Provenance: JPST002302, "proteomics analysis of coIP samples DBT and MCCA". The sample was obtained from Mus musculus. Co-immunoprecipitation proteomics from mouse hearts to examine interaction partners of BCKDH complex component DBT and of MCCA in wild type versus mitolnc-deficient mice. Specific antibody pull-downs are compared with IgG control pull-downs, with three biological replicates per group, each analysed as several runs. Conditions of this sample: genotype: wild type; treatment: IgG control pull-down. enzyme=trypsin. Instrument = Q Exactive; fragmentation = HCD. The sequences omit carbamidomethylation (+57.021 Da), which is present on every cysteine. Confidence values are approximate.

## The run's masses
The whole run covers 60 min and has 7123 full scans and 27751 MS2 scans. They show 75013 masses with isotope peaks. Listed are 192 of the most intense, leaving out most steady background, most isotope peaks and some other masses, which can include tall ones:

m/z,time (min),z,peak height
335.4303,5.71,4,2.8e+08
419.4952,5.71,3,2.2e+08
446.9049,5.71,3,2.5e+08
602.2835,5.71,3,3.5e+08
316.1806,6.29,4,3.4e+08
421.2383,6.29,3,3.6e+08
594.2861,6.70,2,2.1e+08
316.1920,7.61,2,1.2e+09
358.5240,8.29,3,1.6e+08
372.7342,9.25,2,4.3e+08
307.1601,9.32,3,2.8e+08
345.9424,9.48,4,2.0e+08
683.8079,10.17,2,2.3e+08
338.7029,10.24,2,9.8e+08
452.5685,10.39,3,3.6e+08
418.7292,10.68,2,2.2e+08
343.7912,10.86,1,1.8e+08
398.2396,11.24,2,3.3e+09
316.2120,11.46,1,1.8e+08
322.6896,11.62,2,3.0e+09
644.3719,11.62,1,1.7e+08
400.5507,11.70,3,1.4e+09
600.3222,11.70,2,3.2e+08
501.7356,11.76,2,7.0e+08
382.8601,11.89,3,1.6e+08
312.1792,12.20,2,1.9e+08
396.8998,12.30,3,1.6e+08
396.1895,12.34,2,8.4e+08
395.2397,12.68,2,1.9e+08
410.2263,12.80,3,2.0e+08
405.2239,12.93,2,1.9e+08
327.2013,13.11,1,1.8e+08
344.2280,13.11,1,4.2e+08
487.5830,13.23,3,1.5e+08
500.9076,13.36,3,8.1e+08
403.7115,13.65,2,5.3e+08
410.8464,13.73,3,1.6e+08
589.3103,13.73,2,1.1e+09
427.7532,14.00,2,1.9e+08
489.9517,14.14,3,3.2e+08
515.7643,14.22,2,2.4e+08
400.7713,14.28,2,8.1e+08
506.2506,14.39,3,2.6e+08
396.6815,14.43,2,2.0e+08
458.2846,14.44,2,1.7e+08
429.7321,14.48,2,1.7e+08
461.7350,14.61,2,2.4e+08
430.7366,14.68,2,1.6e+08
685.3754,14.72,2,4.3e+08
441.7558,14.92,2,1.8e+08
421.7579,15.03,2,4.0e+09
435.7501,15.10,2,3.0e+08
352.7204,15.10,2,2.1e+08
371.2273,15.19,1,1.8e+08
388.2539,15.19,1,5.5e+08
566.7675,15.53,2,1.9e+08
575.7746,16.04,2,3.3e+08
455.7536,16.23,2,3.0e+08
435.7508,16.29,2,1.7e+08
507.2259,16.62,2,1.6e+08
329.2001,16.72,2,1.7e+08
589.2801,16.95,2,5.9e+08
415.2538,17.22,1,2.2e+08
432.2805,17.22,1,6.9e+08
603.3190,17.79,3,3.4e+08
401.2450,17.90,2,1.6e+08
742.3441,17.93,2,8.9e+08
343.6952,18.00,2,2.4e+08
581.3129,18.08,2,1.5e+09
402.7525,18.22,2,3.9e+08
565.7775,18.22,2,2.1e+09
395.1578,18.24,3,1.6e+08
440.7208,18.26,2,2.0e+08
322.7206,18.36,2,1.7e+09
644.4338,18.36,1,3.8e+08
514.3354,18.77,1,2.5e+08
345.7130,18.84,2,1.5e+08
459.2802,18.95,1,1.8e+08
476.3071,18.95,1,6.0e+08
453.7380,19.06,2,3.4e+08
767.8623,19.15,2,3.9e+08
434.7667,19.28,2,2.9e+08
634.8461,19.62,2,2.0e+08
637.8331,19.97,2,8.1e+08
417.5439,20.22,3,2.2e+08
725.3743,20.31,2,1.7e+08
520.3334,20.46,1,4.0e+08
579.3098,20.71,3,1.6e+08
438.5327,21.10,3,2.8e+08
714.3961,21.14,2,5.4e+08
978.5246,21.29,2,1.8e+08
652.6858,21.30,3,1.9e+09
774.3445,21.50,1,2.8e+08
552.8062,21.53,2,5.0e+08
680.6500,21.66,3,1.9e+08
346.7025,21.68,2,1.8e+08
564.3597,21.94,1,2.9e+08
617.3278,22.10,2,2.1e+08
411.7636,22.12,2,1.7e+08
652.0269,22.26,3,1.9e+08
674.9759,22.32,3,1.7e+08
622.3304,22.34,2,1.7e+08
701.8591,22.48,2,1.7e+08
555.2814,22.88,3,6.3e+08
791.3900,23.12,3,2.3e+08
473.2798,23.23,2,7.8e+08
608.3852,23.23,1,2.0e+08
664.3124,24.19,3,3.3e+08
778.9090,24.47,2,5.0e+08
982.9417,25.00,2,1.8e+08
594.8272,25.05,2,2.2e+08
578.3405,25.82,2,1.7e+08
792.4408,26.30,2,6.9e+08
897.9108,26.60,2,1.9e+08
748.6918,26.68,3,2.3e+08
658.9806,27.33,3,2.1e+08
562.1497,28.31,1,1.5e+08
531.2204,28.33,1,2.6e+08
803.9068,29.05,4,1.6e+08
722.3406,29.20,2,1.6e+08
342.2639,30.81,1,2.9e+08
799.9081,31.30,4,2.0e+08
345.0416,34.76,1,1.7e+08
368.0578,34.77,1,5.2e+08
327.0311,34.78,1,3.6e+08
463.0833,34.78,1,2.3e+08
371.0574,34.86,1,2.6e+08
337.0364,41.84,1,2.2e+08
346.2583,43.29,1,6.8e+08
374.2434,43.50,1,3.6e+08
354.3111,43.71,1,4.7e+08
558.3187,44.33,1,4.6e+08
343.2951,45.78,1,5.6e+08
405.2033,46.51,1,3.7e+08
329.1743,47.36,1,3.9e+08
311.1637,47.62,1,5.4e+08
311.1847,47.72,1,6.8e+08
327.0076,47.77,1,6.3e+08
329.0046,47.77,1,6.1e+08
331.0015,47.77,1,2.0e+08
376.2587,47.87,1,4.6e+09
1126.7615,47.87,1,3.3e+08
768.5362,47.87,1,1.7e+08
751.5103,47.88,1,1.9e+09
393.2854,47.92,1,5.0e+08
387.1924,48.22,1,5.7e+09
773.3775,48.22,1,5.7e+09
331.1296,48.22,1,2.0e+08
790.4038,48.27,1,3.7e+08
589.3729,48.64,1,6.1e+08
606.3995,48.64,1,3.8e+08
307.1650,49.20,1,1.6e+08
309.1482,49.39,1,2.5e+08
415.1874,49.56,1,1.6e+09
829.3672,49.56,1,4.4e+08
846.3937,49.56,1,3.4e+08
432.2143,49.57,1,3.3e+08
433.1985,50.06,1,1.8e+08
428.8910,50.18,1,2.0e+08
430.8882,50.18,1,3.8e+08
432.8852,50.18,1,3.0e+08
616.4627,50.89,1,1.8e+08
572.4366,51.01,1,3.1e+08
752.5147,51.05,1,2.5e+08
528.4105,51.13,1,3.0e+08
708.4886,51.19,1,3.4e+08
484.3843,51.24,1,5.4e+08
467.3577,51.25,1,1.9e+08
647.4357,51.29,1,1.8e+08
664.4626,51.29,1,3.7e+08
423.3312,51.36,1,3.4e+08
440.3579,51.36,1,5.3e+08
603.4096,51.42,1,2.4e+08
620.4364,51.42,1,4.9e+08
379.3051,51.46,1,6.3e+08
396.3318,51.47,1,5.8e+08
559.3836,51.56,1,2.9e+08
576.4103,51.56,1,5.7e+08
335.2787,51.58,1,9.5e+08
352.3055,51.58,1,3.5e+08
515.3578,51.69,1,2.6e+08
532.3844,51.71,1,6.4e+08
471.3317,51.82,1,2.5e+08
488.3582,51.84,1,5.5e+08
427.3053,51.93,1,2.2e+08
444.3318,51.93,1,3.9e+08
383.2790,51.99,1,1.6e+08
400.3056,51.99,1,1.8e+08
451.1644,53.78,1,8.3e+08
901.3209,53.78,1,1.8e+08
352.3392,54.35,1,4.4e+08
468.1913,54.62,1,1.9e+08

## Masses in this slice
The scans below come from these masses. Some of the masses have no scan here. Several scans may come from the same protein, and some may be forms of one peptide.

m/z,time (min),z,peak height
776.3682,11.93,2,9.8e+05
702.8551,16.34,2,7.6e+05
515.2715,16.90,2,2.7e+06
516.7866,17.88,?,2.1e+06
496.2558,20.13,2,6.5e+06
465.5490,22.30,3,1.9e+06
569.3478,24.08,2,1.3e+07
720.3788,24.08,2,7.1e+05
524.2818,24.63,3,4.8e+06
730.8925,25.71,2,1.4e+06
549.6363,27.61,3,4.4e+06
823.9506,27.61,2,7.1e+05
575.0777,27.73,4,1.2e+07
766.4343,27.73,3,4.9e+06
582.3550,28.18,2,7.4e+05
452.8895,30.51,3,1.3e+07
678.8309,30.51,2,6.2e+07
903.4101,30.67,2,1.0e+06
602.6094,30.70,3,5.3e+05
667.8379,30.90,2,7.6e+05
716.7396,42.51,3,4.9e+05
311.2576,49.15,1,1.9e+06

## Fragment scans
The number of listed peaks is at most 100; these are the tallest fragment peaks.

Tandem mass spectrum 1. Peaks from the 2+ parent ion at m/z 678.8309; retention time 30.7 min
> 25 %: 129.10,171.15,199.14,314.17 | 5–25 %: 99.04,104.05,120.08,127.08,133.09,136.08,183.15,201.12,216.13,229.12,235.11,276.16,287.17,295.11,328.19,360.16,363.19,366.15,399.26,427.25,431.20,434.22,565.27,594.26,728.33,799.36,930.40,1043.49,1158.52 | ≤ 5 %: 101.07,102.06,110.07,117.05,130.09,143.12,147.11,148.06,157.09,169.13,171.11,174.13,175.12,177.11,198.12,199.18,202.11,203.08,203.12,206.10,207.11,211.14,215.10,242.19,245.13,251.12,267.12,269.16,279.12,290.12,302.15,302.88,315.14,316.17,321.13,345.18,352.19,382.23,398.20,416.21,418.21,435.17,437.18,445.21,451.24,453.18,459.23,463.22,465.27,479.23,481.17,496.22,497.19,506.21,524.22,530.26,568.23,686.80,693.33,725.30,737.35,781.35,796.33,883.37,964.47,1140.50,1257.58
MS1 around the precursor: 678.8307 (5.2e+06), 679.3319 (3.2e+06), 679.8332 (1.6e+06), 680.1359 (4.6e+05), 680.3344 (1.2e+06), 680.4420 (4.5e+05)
What it could be:
  VVDLMAYMASKE (prob. 99%)
Source protein: Glyceraldehyde-3-phosphate dehydrogenase (Gapdh, P16858)
Marked peaks: y1 at 148.06; y2 at 276.16; y3 at 363.19; y4 at 434.22; y5 at 565.27; y6 at 728.33; y7 at 799.36; y8 at 930.40; y9 at 1043.49; y10 at 1158.52; y11 at 1257.58; b2 at 199.14; b3 at 314.17; b4 at 427.25; y3-H2O at 345.18; y4-H2O at 416.21; y7-H2O at 781.35; y10-H2O at 1140.50; a2 at 171.15; a4 at 399.26; SK-H2O internal at 198.12; DL-CO internal at 201.12; MA internal at 203.08; AY-CO internal at 207.11; VD internal at 215.10; SK internal at 216.13; DL internal at 229.12; AY internal at 235.11; LM internal at 245.13; YM-CO internal at 267.12; ASK-H2O internal at 269.16; ASK internal at 287.17; MAS internal at 290.12; YM internal at 295.11; LMA internal at 316.17; VDL internal at 328.19; DLM internal at 360.16; MAY internal at 366.15; MASK internal at 418.21; DLMA internal at 431.20; AYMA internal at 437.18; YMAS internal at 453.18; VDLM internal at 459.23; LMAY internal at 479.23; MAYM internal at 497.19; E immonium at 102.06; M immonium at 104.05; Y immonium at 136.08

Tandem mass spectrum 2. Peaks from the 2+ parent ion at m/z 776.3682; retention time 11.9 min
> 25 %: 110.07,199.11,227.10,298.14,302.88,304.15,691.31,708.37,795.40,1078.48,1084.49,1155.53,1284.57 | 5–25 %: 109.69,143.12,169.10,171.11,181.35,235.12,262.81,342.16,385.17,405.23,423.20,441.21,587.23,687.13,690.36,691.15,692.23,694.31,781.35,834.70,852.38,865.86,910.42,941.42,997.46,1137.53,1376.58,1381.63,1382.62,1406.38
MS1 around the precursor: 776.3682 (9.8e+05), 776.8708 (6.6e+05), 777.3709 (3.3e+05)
What it could be:
  VAPEASSDSPGLHPTS (prob. 99%)
Source protein: Mitochondrial tRNA-specific 2-thiouridylase 1 (Trmu, Q9DAT5)
Marked peaks: y3 at 304.15; y4 at 441.21; y7 at 708.37; y8 at 795.40; y9 at 910.42; y10 at 997.46; y11 at 1084.49; y12 at 1155.53; y13 at 1284.57; y14 at 1381.63; y14++ at 691.31; b2 at 171.11; b10 at 941.42; y4-H2O at 423.20; y7-H2O at 690.36; a2 at 143.12; AP internal at 169.10; PT internal at 199.11; PE internal at 227.10; HP internal at 235.12; APE internal at 298.14; PEAS internal at 385.17; PGLH internal at 405.23; PEASSD internal at 587.23; H immonium at 110.07; y14 isotope at 1382.62

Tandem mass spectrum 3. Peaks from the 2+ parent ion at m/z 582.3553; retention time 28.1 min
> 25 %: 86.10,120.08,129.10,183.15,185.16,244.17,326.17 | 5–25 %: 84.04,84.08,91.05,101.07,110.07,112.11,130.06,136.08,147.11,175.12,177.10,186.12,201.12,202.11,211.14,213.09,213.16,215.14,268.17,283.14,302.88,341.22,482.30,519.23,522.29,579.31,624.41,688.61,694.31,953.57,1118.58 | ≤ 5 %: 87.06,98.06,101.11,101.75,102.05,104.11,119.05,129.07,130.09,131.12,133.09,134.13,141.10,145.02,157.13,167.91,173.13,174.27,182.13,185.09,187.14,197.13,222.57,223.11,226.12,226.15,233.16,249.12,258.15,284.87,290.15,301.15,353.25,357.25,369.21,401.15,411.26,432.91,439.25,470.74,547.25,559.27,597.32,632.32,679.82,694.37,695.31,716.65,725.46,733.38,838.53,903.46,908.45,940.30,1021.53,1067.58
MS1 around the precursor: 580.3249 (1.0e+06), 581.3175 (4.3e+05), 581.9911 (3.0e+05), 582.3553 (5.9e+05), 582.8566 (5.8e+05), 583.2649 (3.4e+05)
What it could be:
  (+26.02)-LADLTGPIIPK (prob. 85%)
Source protein: Tropomodulin-1 (Tmod1, P49813)
Marked peaks: y1 at 147.11; y2 at 244.17; y3 at 357.25; y6 at 624.41; y7 at 725.46; y8 at 838.53; y9 at 953.57; b2 at 211.14; b3 at 326.17; b4 at 439.25; b6 at 597.32; b7 at 694.37; y1-H2O at 129.10; y1-NH3 at 130.09; y2-H2O at 226.15; y8-NH3++ at 411.26; b5-H2O at 522.29; b6-H2O at 579.31; a1 at 112.11; a2 at 183.15; GPI internal at 268.17; LTGP internal at 369.21; K-NH3 immonium at 84.08; L/I immonium at 86.10; K immonium at 101.11

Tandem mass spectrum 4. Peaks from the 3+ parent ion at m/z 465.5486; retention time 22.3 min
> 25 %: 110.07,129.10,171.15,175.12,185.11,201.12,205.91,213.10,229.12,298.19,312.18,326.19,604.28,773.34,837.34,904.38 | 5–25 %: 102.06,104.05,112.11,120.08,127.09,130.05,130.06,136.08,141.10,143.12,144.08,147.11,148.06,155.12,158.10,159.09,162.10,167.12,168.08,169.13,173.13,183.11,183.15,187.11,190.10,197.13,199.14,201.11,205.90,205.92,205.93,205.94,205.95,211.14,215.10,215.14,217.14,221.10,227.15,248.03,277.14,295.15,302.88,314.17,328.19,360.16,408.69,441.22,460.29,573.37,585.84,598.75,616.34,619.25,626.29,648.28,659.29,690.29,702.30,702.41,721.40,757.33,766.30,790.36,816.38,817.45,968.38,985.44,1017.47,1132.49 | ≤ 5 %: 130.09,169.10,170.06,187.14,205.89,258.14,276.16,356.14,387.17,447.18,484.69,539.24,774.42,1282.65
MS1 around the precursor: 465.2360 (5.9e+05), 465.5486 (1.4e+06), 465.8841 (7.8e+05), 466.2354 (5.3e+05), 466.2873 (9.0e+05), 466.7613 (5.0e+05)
What it could be: no peptide assigned

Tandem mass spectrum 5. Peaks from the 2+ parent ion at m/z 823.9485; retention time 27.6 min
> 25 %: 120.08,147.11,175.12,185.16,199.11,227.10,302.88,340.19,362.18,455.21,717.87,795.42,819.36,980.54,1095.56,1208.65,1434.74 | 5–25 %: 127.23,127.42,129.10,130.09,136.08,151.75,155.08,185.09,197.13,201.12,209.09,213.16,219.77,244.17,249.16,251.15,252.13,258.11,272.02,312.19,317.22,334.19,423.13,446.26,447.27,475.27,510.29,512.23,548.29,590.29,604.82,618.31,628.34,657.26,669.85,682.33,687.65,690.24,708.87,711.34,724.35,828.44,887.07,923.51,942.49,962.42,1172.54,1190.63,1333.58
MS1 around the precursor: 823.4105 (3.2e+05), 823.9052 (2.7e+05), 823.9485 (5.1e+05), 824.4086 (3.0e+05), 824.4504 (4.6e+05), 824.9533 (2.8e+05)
What it could be:
  VIPELN(+0.98)GKLTGMAFR (prob. 99%)
Source protein: Glyceraldehyde-3-phosphate dehydrogenase (Gapdh, P16858)
Marked peaks: y1 at 175.12; y6 at 682.33; y7 at 795.42; y8 at 923.51; y9 at 980.54; y10 at 1095.56; y10++ at 548.29; y11 at 1208.65; y11++ at 604.82; y13 at 1434.74; y13++ at 717.87; b2 at 213.16; y11-H2O at 1190.63; y13-H2O++ at 708.87; a2 at 185.16; IPE internal at 340.19; PELN(+0.98) internal at 455.21; PELN(+0.98)G internal at 512.23; F immonium at 120.08

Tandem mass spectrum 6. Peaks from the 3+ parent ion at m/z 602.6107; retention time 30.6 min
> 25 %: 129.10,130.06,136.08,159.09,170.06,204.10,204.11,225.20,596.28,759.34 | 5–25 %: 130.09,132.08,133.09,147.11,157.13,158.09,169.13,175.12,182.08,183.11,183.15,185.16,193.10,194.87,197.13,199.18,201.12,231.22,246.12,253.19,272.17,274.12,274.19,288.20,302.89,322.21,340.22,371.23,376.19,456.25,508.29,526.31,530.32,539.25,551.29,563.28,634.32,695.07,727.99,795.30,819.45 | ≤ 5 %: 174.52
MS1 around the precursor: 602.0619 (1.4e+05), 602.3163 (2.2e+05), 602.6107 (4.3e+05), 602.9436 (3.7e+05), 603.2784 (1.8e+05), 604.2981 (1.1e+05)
What it could be:
  (+26.02)-LISWYDNEYGYSNR (prob. 85%)
Source protein: Glyceraldehyde-3-phosphate dehydrogenase (Gapdh, P16858)
Marked peaks: y1 at 175.12; y3 at 376.19; y4 at 539.25; y5 at 596.28; y6 at 759.34; b2 at 253.19; b3 at 340.22; b4 at 526.31; y1-NH3 at 158.09; b3-H2O at 322.21; b4-H2O at 508.29; a2 at 225.20; IS-H2O internal at 183.11; IS internal at 201.12; SW-CO internal at 246.12; SW internal at 274.12; Y immonium at 136.08; W immonium at 159.09

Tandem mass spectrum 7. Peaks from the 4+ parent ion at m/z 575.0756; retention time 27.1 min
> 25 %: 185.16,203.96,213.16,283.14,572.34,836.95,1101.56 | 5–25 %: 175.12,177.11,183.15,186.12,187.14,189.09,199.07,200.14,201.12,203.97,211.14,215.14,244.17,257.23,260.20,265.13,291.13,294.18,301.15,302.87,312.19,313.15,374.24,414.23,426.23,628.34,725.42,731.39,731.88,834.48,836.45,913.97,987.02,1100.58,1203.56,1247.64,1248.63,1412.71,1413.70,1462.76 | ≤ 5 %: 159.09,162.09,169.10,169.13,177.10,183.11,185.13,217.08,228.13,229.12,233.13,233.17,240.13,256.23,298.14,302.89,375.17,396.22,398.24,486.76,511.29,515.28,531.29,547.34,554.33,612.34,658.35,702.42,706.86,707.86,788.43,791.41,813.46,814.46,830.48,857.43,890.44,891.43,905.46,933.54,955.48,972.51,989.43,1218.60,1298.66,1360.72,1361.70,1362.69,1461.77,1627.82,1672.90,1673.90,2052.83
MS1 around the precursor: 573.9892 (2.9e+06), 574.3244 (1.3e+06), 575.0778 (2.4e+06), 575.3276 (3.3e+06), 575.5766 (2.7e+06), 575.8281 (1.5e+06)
What it could be:
  LVINGKPITIFQ(+0.98)ERDPTNIK (prob. 85%)
  LVIN(+0.98)GKPITIFQERDPTNIK (prob. 5%)
Too few site-determining ions to place the modification firmly.
Source protein: Glyceraldehyde-3-phosphate dehydrogenase (Gapdh, P16858)
Marked peaks for the leading candidate: y2 at 260.20; y3 at 374.24; y5 at 572.34; y8 at 972.51; y8++ at 486.76; y9 at 1101.56; y10 at 1248.63; y11 at 1361.70; y12 at 1462.76; y12++ at 731.88; y13++ at 788.43; y14 at 1672.90; y14++ at 836.95; b2 at 213.16; y5-H2O at 554.33; y8-NH3 at 955.48; a2 at 185.16; PIT-H2O internal at 294.18; PIT internal at 312.19; PTN internal at 313.15; PTNI internal at 426.23; y14 isotope at 1673.90

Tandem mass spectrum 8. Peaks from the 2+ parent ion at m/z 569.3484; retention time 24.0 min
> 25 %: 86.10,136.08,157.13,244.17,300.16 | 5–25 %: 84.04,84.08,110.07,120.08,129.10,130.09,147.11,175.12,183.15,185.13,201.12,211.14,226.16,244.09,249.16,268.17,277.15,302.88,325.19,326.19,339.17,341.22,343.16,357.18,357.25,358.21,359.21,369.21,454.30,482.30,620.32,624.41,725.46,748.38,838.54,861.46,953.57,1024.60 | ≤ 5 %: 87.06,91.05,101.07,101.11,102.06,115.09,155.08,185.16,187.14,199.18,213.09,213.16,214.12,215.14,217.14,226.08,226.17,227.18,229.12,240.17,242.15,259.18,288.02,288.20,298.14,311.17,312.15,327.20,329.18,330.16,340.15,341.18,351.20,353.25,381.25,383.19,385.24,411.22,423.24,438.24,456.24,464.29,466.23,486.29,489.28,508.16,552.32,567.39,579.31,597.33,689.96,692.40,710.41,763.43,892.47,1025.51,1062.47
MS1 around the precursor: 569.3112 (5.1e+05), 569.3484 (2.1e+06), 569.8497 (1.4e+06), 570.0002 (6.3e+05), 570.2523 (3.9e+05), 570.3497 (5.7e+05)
Compared with scan 3, this peptide measures about 26.01 Da lighter. Shared peaks include that scan's y1, y2, y3, y6, y7, y8 and y9. Shifted by that mass: that scan's b2 to 185.13, b3 to 300.16.
What it could be:
  LADLTGPIIPK (prob. 99%)
Source protein: Tropomodulin-1 (Tmod1, P49813)
Marked peaks: y1 at 147.11; y2 at 244.17; y3 at 357.25; y5 at 567.39; y6 at 624.41; y7 at 725.46; y8 at 838.54; y9 at 953.57; y10 at 1024.60; b2 at 185.13; b3 at 300.16; y1-H2O at 129.10; y1-NH3 at 130.09; y2-H2O at 226.16; b8-H2O at 763.43; a2 at 157.13; GPI internal at 268.17; DLT-H2O internal at 312.15; DLT internal at 330.16; LTGP internal at 369.21; GPII internal at 381.25; K-NH3 immonium at 84.08; L/I immonium at 86.10; K immonium at 101.11

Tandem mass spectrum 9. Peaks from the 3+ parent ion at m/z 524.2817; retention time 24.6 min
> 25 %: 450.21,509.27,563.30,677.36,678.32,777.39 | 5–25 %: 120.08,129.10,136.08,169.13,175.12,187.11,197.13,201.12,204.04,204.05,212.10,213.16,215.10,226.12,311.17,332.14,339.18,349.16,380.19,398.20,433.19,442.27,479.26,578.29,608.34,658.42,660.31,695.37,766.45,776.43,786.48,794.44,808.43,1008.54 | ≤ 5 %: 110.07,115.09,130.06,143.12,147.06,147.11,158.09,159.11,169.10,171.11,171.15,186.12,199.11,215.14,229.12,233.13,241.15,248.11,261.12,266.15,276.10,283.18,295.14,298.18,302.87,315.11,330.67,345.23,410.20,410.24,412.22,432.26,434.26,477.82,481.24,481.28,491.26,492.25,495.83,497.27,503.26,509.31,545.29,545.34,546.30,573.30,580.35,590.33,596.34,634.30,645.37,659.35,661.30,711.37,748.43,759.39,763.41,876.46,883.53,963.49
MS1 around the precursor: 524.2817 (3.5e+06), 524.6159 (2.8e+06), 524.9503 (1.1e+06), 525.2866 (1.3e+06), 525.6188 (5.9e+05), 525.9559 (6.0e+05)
What it could be:
  VPTPNVSVIDLTCR (prob. 55%)
  VPTPNVSIVDLTCR (prob. 20%)
The order of two neighbouring residues is in doubt.
Marked peaks for the leading candidate: y1 at 175.12; y6 at 777.39; y7 at 876.46; y8 at 963.49; b2 at 197.13; b3 at 298.18; b5 at 509.27; b6 at 608.34; b7 at 695.37; b8 at 794.44; y1-NH3 at 158.09; y6-H2O at 759.39; y6-H2O++ at 380.19; b5-H2O at 491.26; b5-NH3 at 492.25; b6-H2O at 590.33; b7-H2O at 677.36; b8-H2O at 776.43; a2 at 169.13; a5 at 481.28; a6 at 580.35; a8 at 766.45; PNV internal at 311.17; PNVS internal at 398.20; PTPN internal at 410.20; TPNV internal at 412.22; PNVSV internal at 497.27
Another precursor seems to contribute: YPQLLSGIR [z=2] - b2 at 261.12; y3 at 345.23; y4 at 432.26; y5 at 545.34; y6 at 658.42; y7 at 786.48; y8 at 883.53

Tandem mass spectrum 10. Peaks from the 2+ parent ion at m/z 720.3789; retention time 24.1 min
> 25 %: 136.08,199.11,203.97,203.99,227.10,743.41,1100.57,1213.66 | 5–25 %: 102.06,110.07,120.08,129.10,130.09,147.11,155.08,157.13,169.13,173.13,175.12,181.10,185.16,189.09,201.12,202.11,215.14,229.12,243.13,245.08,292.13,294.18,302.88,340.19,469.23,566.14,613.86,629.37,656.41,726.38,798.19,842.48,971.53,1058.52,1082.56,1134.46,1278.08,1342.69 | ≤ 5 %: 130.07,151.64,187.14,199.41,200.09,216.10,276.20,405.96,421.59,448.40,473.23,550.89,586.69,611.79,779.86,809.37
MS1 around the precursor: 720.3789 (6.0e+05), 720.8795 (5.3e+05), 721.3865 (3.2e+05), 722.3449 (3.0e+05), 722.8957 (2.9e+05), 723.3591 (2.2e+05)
What it could be:
  PELEEVNLNNIR (prob. 99%)
Source protein: Tropomodulin-1 (Tmod1, P49813)
Marked peaks: y1 at 175.12; y5 at 629.37; y6 at 743.41; y7 at 842.48; y8 at 971.53; y9 at 1100.57; y10 at 1213.66; y11 at 1342.69; b2 at 227.10; b3 at 340.19; b4 at 469.23; y6-NH3 at 726.38; y9-H2O at 1082.56; a2 at 199.11; E immonium at 102.06

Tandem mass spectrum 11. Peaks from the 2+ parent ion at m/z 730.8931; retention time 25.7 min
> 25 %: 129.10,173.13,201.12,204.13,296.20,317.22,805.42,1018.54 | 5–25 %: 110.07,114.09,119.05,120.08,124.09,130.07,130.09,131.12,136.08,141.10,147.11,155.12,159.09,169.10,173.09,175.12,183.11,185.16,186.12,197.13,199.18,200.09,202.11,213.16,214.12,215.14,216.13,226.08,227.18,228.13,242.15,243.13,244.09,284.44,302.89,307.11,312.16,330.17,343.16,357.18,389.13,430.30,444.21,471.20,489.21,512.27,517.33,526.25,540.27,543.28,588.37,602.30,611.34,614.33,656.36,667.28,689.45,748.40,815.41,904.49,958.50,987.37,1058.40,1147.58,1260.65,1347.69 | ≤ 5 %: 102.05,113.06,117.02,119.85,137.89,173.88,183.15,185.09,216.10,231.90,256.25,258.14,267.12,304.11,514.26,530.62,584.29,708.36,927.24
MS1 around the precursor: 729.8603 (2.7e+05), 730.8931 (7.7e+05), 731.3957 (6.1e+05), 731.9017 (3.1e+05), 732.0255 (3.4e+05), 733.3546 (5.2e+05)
What it could be:
  ISLENVGCASLIGK (prob. 99%)
Source protein: Protein phosphatase Mn(2+)-dependent 1K (Ppm1k, Q8BXN7)
Marked peaks: y1 at 147.11; y2 at 204.13; y3 at 317.22; y4 at 430.30; y5 at 517.33; y6 at 588.37; y7 at 748.40; y8 at 805.42; y9 at 904.49; y10 at 1018.54; y11 at 1147.58; y12 at 1260.65; y13 at 1347.69; b2 at 201.12; b6 at 656.36; y1-H2O at 129.10; y1-NH3 at 130.09; y2-H2O at 186.12; b2-H2O at 183.11; b3-H2O at 296.20; b5-NH3 at 540.27; a2 at 173.13; LI-CO internal at 199.18; NV internal at 214.12; LE-CO internal at 215.14; EN-CO internal at 216.10; EN-H2O internal at 226.08; LI internal at 227.18; LE internal at 243.13; EN internal at 244.09; SLE-H2O internal at 312.16; SLE internal at 330.17; ENV internal at 343.16; LEN internal at 357.18; SLEN internal at 444.21; E immonium at 102.05

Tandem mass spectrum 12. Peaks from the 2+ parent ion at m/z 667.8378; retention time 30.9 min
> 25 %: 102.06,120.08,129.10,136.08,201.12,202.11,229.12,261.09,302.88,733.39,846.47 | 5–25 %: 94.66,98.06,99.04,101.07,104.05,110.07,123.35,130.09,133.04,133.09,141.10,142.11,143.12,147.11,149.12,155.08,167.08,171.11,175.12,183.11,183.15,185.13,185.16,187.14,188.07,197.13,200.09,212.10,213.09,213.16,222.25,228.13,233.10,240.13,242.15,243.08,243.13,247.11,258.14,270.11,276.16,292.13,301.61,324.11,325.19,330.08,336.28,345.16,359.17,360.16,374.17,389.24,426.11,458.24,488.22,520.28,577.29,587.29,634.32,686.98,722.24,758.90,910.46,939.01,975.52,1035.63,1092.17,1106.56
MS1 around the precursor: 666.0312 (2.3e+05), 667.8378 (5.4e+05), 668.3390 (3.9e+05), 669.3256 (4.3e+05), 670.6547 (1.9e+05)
What it could be:
  VEMEIVNMLEK (prob. 99%)
Source protein: Tropomodulin-1 (Tmod1, P49813)
Marked peaks: y1 at 147.11; y2 at 276.16; y3 at 389.24; y4 at 520.28; y5 at 634.32; y6 at 733.39; y7 at 846.47; y8 at 975.52; y9 at 1106.56; b2 at 229.12; b3 at 360.16; y1-H2O at 129.10; y1-NH3 at 130.09; y2-H2O at 258.14; a2 at 201.12; VNM internal at 345.16; NML internal at 359.17; MEI internal at 374.17; IVNM internal at 458.24; NMLE internal at 488.22; E immonium at 102.06; M immonium at 104.05

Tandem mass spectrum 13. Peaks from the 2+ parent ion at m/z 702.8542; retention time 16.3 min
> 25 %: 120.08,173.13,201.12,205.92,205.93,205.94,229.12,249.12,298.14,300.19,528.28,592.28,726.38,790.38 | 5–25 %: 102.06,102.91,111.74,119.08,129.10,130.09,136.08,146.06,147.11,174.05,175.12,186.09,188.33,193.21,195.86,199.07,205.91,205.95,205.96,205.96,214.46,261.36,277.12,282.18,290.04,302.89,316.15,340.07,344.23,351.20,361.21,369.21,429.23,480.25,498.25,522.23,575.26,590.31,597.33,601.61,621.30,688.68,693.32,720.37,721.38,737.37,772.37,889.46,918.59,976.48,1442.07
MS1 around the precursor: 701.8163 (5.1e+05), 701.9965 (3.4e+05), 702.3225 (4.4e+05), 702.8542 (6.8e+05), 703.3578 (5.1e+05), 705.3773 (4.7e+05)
What it could be:
  SLVESVPTPSM(+15.99)NK (prob. 99%)
Source protein: Inorganic pyrophosphatase 2, mitochondrial (Ppa2, Q91VM9)
Marked peaks: y1 at 147.11; y5 at 592.28; y6 at 693.32; y7 at 790.38; y9 at 976.48; b2 at 201.12; b3 at 300.19; b4 at 429.23; y1-H2O at 129.10; y1-NH3 at 130.09; y5-CH4SO at 528.28; y5-NH3 at 575.26; y7-CH4SO at 726.38; y7-H2O at 772.37; b3-H2O at 282.18; b5-H2O at 498.25; b6-H2O at 597.33; a2 at 173.13; VES-H2O internal at 298.14; VES internal at 316.15; E immonium at 102.06

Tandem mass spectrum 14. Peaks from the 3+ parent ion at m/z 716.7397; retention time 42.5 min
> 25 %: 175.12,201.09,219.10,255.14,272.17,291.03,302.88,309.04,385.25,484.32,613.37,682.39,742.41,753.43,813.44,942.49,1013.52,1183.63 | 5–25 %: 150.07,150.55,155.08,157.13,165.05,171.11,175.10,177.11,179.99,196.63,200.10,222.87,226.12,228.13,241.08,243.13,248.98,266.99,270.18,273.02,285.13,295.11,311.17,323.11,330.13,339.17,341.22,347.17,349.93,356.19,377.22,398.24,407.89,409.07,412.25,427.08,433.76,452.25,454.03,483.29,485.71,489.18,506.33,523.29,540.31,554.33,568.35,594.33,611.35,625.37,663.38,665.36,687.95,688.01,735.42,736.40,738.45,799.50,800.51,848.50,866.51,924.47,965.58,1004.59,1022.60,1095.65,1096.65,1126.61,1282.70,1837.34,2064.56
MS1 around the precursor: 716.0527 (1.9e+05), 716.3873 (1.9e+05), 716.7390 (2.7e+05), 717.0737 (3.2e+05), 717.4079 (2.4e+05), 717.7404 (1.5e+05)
What it could be:
  QAGVLAAAALVGLAEAEEVLPR (prob. 99%)
Source protein: L-threonine aldolase (Tha1, Q6XPS7)
Marked peaks: y1 at 175.12; y2 at 272.17; y3 at 385.25; y4 at 484.32; y5 at 613.37; y6 at 742.41; y7 at 813.44; y8 at 942.49; y9 at 1013.52; y10 at 1126.61; y11 at 1183.63; y12 at 1282.70; b2 at 200.10; b4 at 356.19; b6 at 540.31; b7 at 611.35; b8 at 682.39; b9 at 753.43; b10 at 866.51; b11 at 965.58; b12 at 1022.60; y2-NH3 at 255.14; y8-H2O at 924.47; b4-NH3 at 339.17; b5-NH3 at 452.25; b6-NH3 at 523.29; b7-NH3 at 594.33; b8-NH3 at 665.36; b9-H2O at 735.42; b9-NH3 at 736.40; b10-H2O at 848.50; b12-H2O at 1004.59; GL internal at 171.11; AE internal at 201.09; AGV internal at 228.13; GVL internal at 270.18; EAE internal at 330.13; AGVL internal at 341.22

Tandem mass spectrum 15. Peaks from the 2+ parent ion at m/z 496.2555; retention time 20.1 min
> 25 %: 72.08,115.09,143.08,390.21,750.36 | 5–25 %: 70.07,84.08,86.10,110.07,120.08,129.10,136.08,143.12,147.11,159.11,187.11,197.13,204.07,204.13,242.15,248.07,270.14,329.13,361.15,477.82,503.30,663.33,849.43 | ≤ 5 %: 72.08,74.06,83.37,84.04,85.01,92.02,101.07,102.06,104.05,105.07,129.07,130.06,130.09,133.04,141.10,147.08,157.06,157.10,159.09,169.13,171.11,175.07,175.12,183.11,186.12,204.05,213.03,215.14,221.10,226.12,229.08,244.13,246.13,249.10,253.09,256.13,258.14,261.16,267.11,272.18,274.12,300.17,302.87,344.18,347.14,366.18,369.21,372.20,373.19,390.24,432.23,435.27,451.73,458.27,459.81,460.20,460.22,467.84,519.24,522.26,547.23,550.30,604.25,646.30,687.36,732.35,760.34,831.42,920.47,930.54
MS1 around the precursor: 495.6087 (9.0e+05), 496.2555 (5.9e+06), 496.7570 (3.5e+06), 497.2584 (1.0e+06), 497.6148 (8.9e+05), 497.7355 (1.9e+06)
What it could be:
  AAVSCLWGK (prob. 99%)
Source protein: Hemoglobin subunit beta-1 (Hbb-b1, P02088) (or a close relative)
Marked peaks: y1 at 147.11; y2 at 204.13; y3 at 390.21; y4 at 503.30; y5 at 663.33; y6 at 750.36; y7 at 849.43; y8 at 920.47; b2 at 143.08; b3 at 242.15; y1-H2O at 129.10; y1-NH3 at 130.09; y2-H2O at 186.12; y2-NH3 at 187.11; y3-H2O at 372.20; y3-NH3 at 373.19; y5-NH3 at 646.30; y6-H2O at 732.35; y7-H2O at 831.42; y8-H2O++ at 451.73; a2 at 115.09; AV-CO internal at 143.12; AV internal at 171.11; CL-CO internal at 246.13; SC internal at 248.07; AVS internal at 258.14; LW-CO internal at 272.18; CL internal at 274.12; LW internal at 300.17; VSC-H2O internal at 329.13; VSC internal at 347.14; SCL internal at 361.15; CLW internal at 460.20; VSCL internal at 460.22; SCLW internal at 547.23; V immonium at 72.08; K-NH3 immonium at 84.08; L/I immonium at 86.10; C(cam) immonium at 133.04; W immonium at 159.09

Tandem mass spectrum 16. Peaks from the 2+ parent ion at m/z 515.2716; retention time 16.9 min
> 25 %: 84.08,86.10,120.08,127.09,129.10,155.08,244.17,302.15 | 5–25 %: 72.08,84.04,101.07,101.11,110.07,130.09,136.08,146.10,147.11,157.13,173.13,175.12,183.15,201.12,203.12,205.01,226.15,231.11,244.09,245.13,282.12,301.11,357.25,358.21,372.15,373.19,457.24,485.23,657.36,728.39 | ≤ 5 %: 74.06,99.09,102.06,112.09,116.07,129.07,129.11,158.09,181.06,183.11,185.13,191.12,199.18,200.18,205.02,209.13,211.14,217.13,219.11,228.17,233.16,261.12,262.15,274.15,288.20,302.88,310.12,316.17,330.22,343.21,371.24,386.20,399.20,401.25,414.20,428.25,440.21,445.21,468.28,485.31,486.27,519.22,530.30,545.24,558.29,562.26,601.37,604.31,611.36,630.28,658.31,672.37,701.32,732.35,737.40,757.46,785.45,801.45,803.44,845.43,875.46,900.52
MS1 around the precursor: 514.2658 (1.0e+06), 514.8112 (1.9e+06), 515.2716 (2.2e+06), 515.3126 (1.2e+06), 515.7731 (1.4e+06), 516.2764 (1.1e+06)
What it could be:
  (+26.02)-AGFAGDQIPK (prob. 90%)
Source protein: Beta-centractin (Actr1b, Q8R5C5) (or a close relative)
Marked peaks: y1 at 147.11; y2 at 244.17; y3 at 357.25; y4 at 485.31; y6 at 657.36; y7 at 728.39; y8 at 875.46; b2 at 155.08; b3 at 302.15; b4 at 373.19; b6 at 545.24; y1-H2O at 129.10; y1-NH3 at 130.09; y2-H2O at 226.15; y4-NH3 at 468.28; a2 at 127.09; a3 at 274.15; AG internal at 129.07; IP-CO internal at 183.15; FA-CO internal at 191.12; IP internal at 211.14; FA internal at 219.11; DQ internal at 244.09; GDQ internal at 301.11; AGDQ internal at 372.15; GDQI internal at 414.20; Q-NH3 immonium at 84.04; K-NH3 immonium at 84.08; L/I immonium at 86.10; Q immonium at 101.07; K immonium at 101.11; F immonium at 120.08

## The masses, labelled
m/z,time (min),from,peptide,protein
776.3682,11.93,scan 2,VAPEASSDSPGLHPTS,Trmu
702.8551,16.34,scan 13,SLVESVPTPSM(+15.99)NK,Ppa2
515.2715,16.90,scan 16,(+26.02)-AGFAGDQIPK,Actr1b (or a close relative)
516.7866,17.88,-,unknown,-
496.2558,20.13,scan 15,AAVSCLWGK,Hbb-b1 (or a close relative)
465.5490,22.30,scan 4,unknown,-
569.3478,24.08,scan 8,LADLTGPIIPK,Tmod1
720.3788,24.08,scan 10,PELEEVNLNNIR,Tmod1
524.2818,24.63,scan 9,VPTPNVSVIDLTCR (uncertain),-
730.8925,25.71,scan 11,ISLENVGCASLIGK,Ppm1k
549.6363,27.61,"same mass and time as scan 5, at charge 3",VIPELN(+0.98)GKLTGMAFR,Gapdh
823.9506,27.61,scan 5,VIPELN(+0.98)GKLTGMAFR,Gapdh
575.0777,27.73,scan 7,LVINGKPITIFQ(+0.98)ERDPTNIK (site uncertain),Gapdh
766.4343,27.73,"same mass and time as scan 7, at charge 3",LVINGKPITIFQ(+0.98)ERDPTNIK (site uncertain),Gapdh
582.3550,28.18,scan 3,(+26.02)-LADLTGPIIPK,Tmod1
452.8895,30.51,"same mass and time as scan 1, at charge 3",VVDLMAYMASKE,Gapdh
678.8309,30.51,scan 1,VVDLMAYMASKE,Gapdh
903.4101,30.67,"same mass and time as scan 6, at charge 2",(+26.02)-LISWYDNEYGYSNR,Gapdh
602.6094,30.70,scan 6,(+26.02)-LISWYDNEYGYSNR,Gapdh
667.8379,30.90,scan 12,VEMEIVNMLEK,Tmod1
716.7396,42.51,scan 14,QAGVLAAAALVGLAEAEEVLPR,Tha1
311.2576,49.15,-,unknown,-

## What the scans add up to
- Scans 1, 5, 6 and 7: 4 peptides of Glyceraldehyde-3-phosphate dehydrogenase (Gapdh, P16858). These scans cover residues 65-84, 218-232 and 308-333 of its 333 residues.
- Scans 3, 8, 10 and 12: 3 peptides of Tropomodulin-1 (Tmod1, P49813). These scans cover residues 195-206, 298-308 and 344-354 of its 359 residues.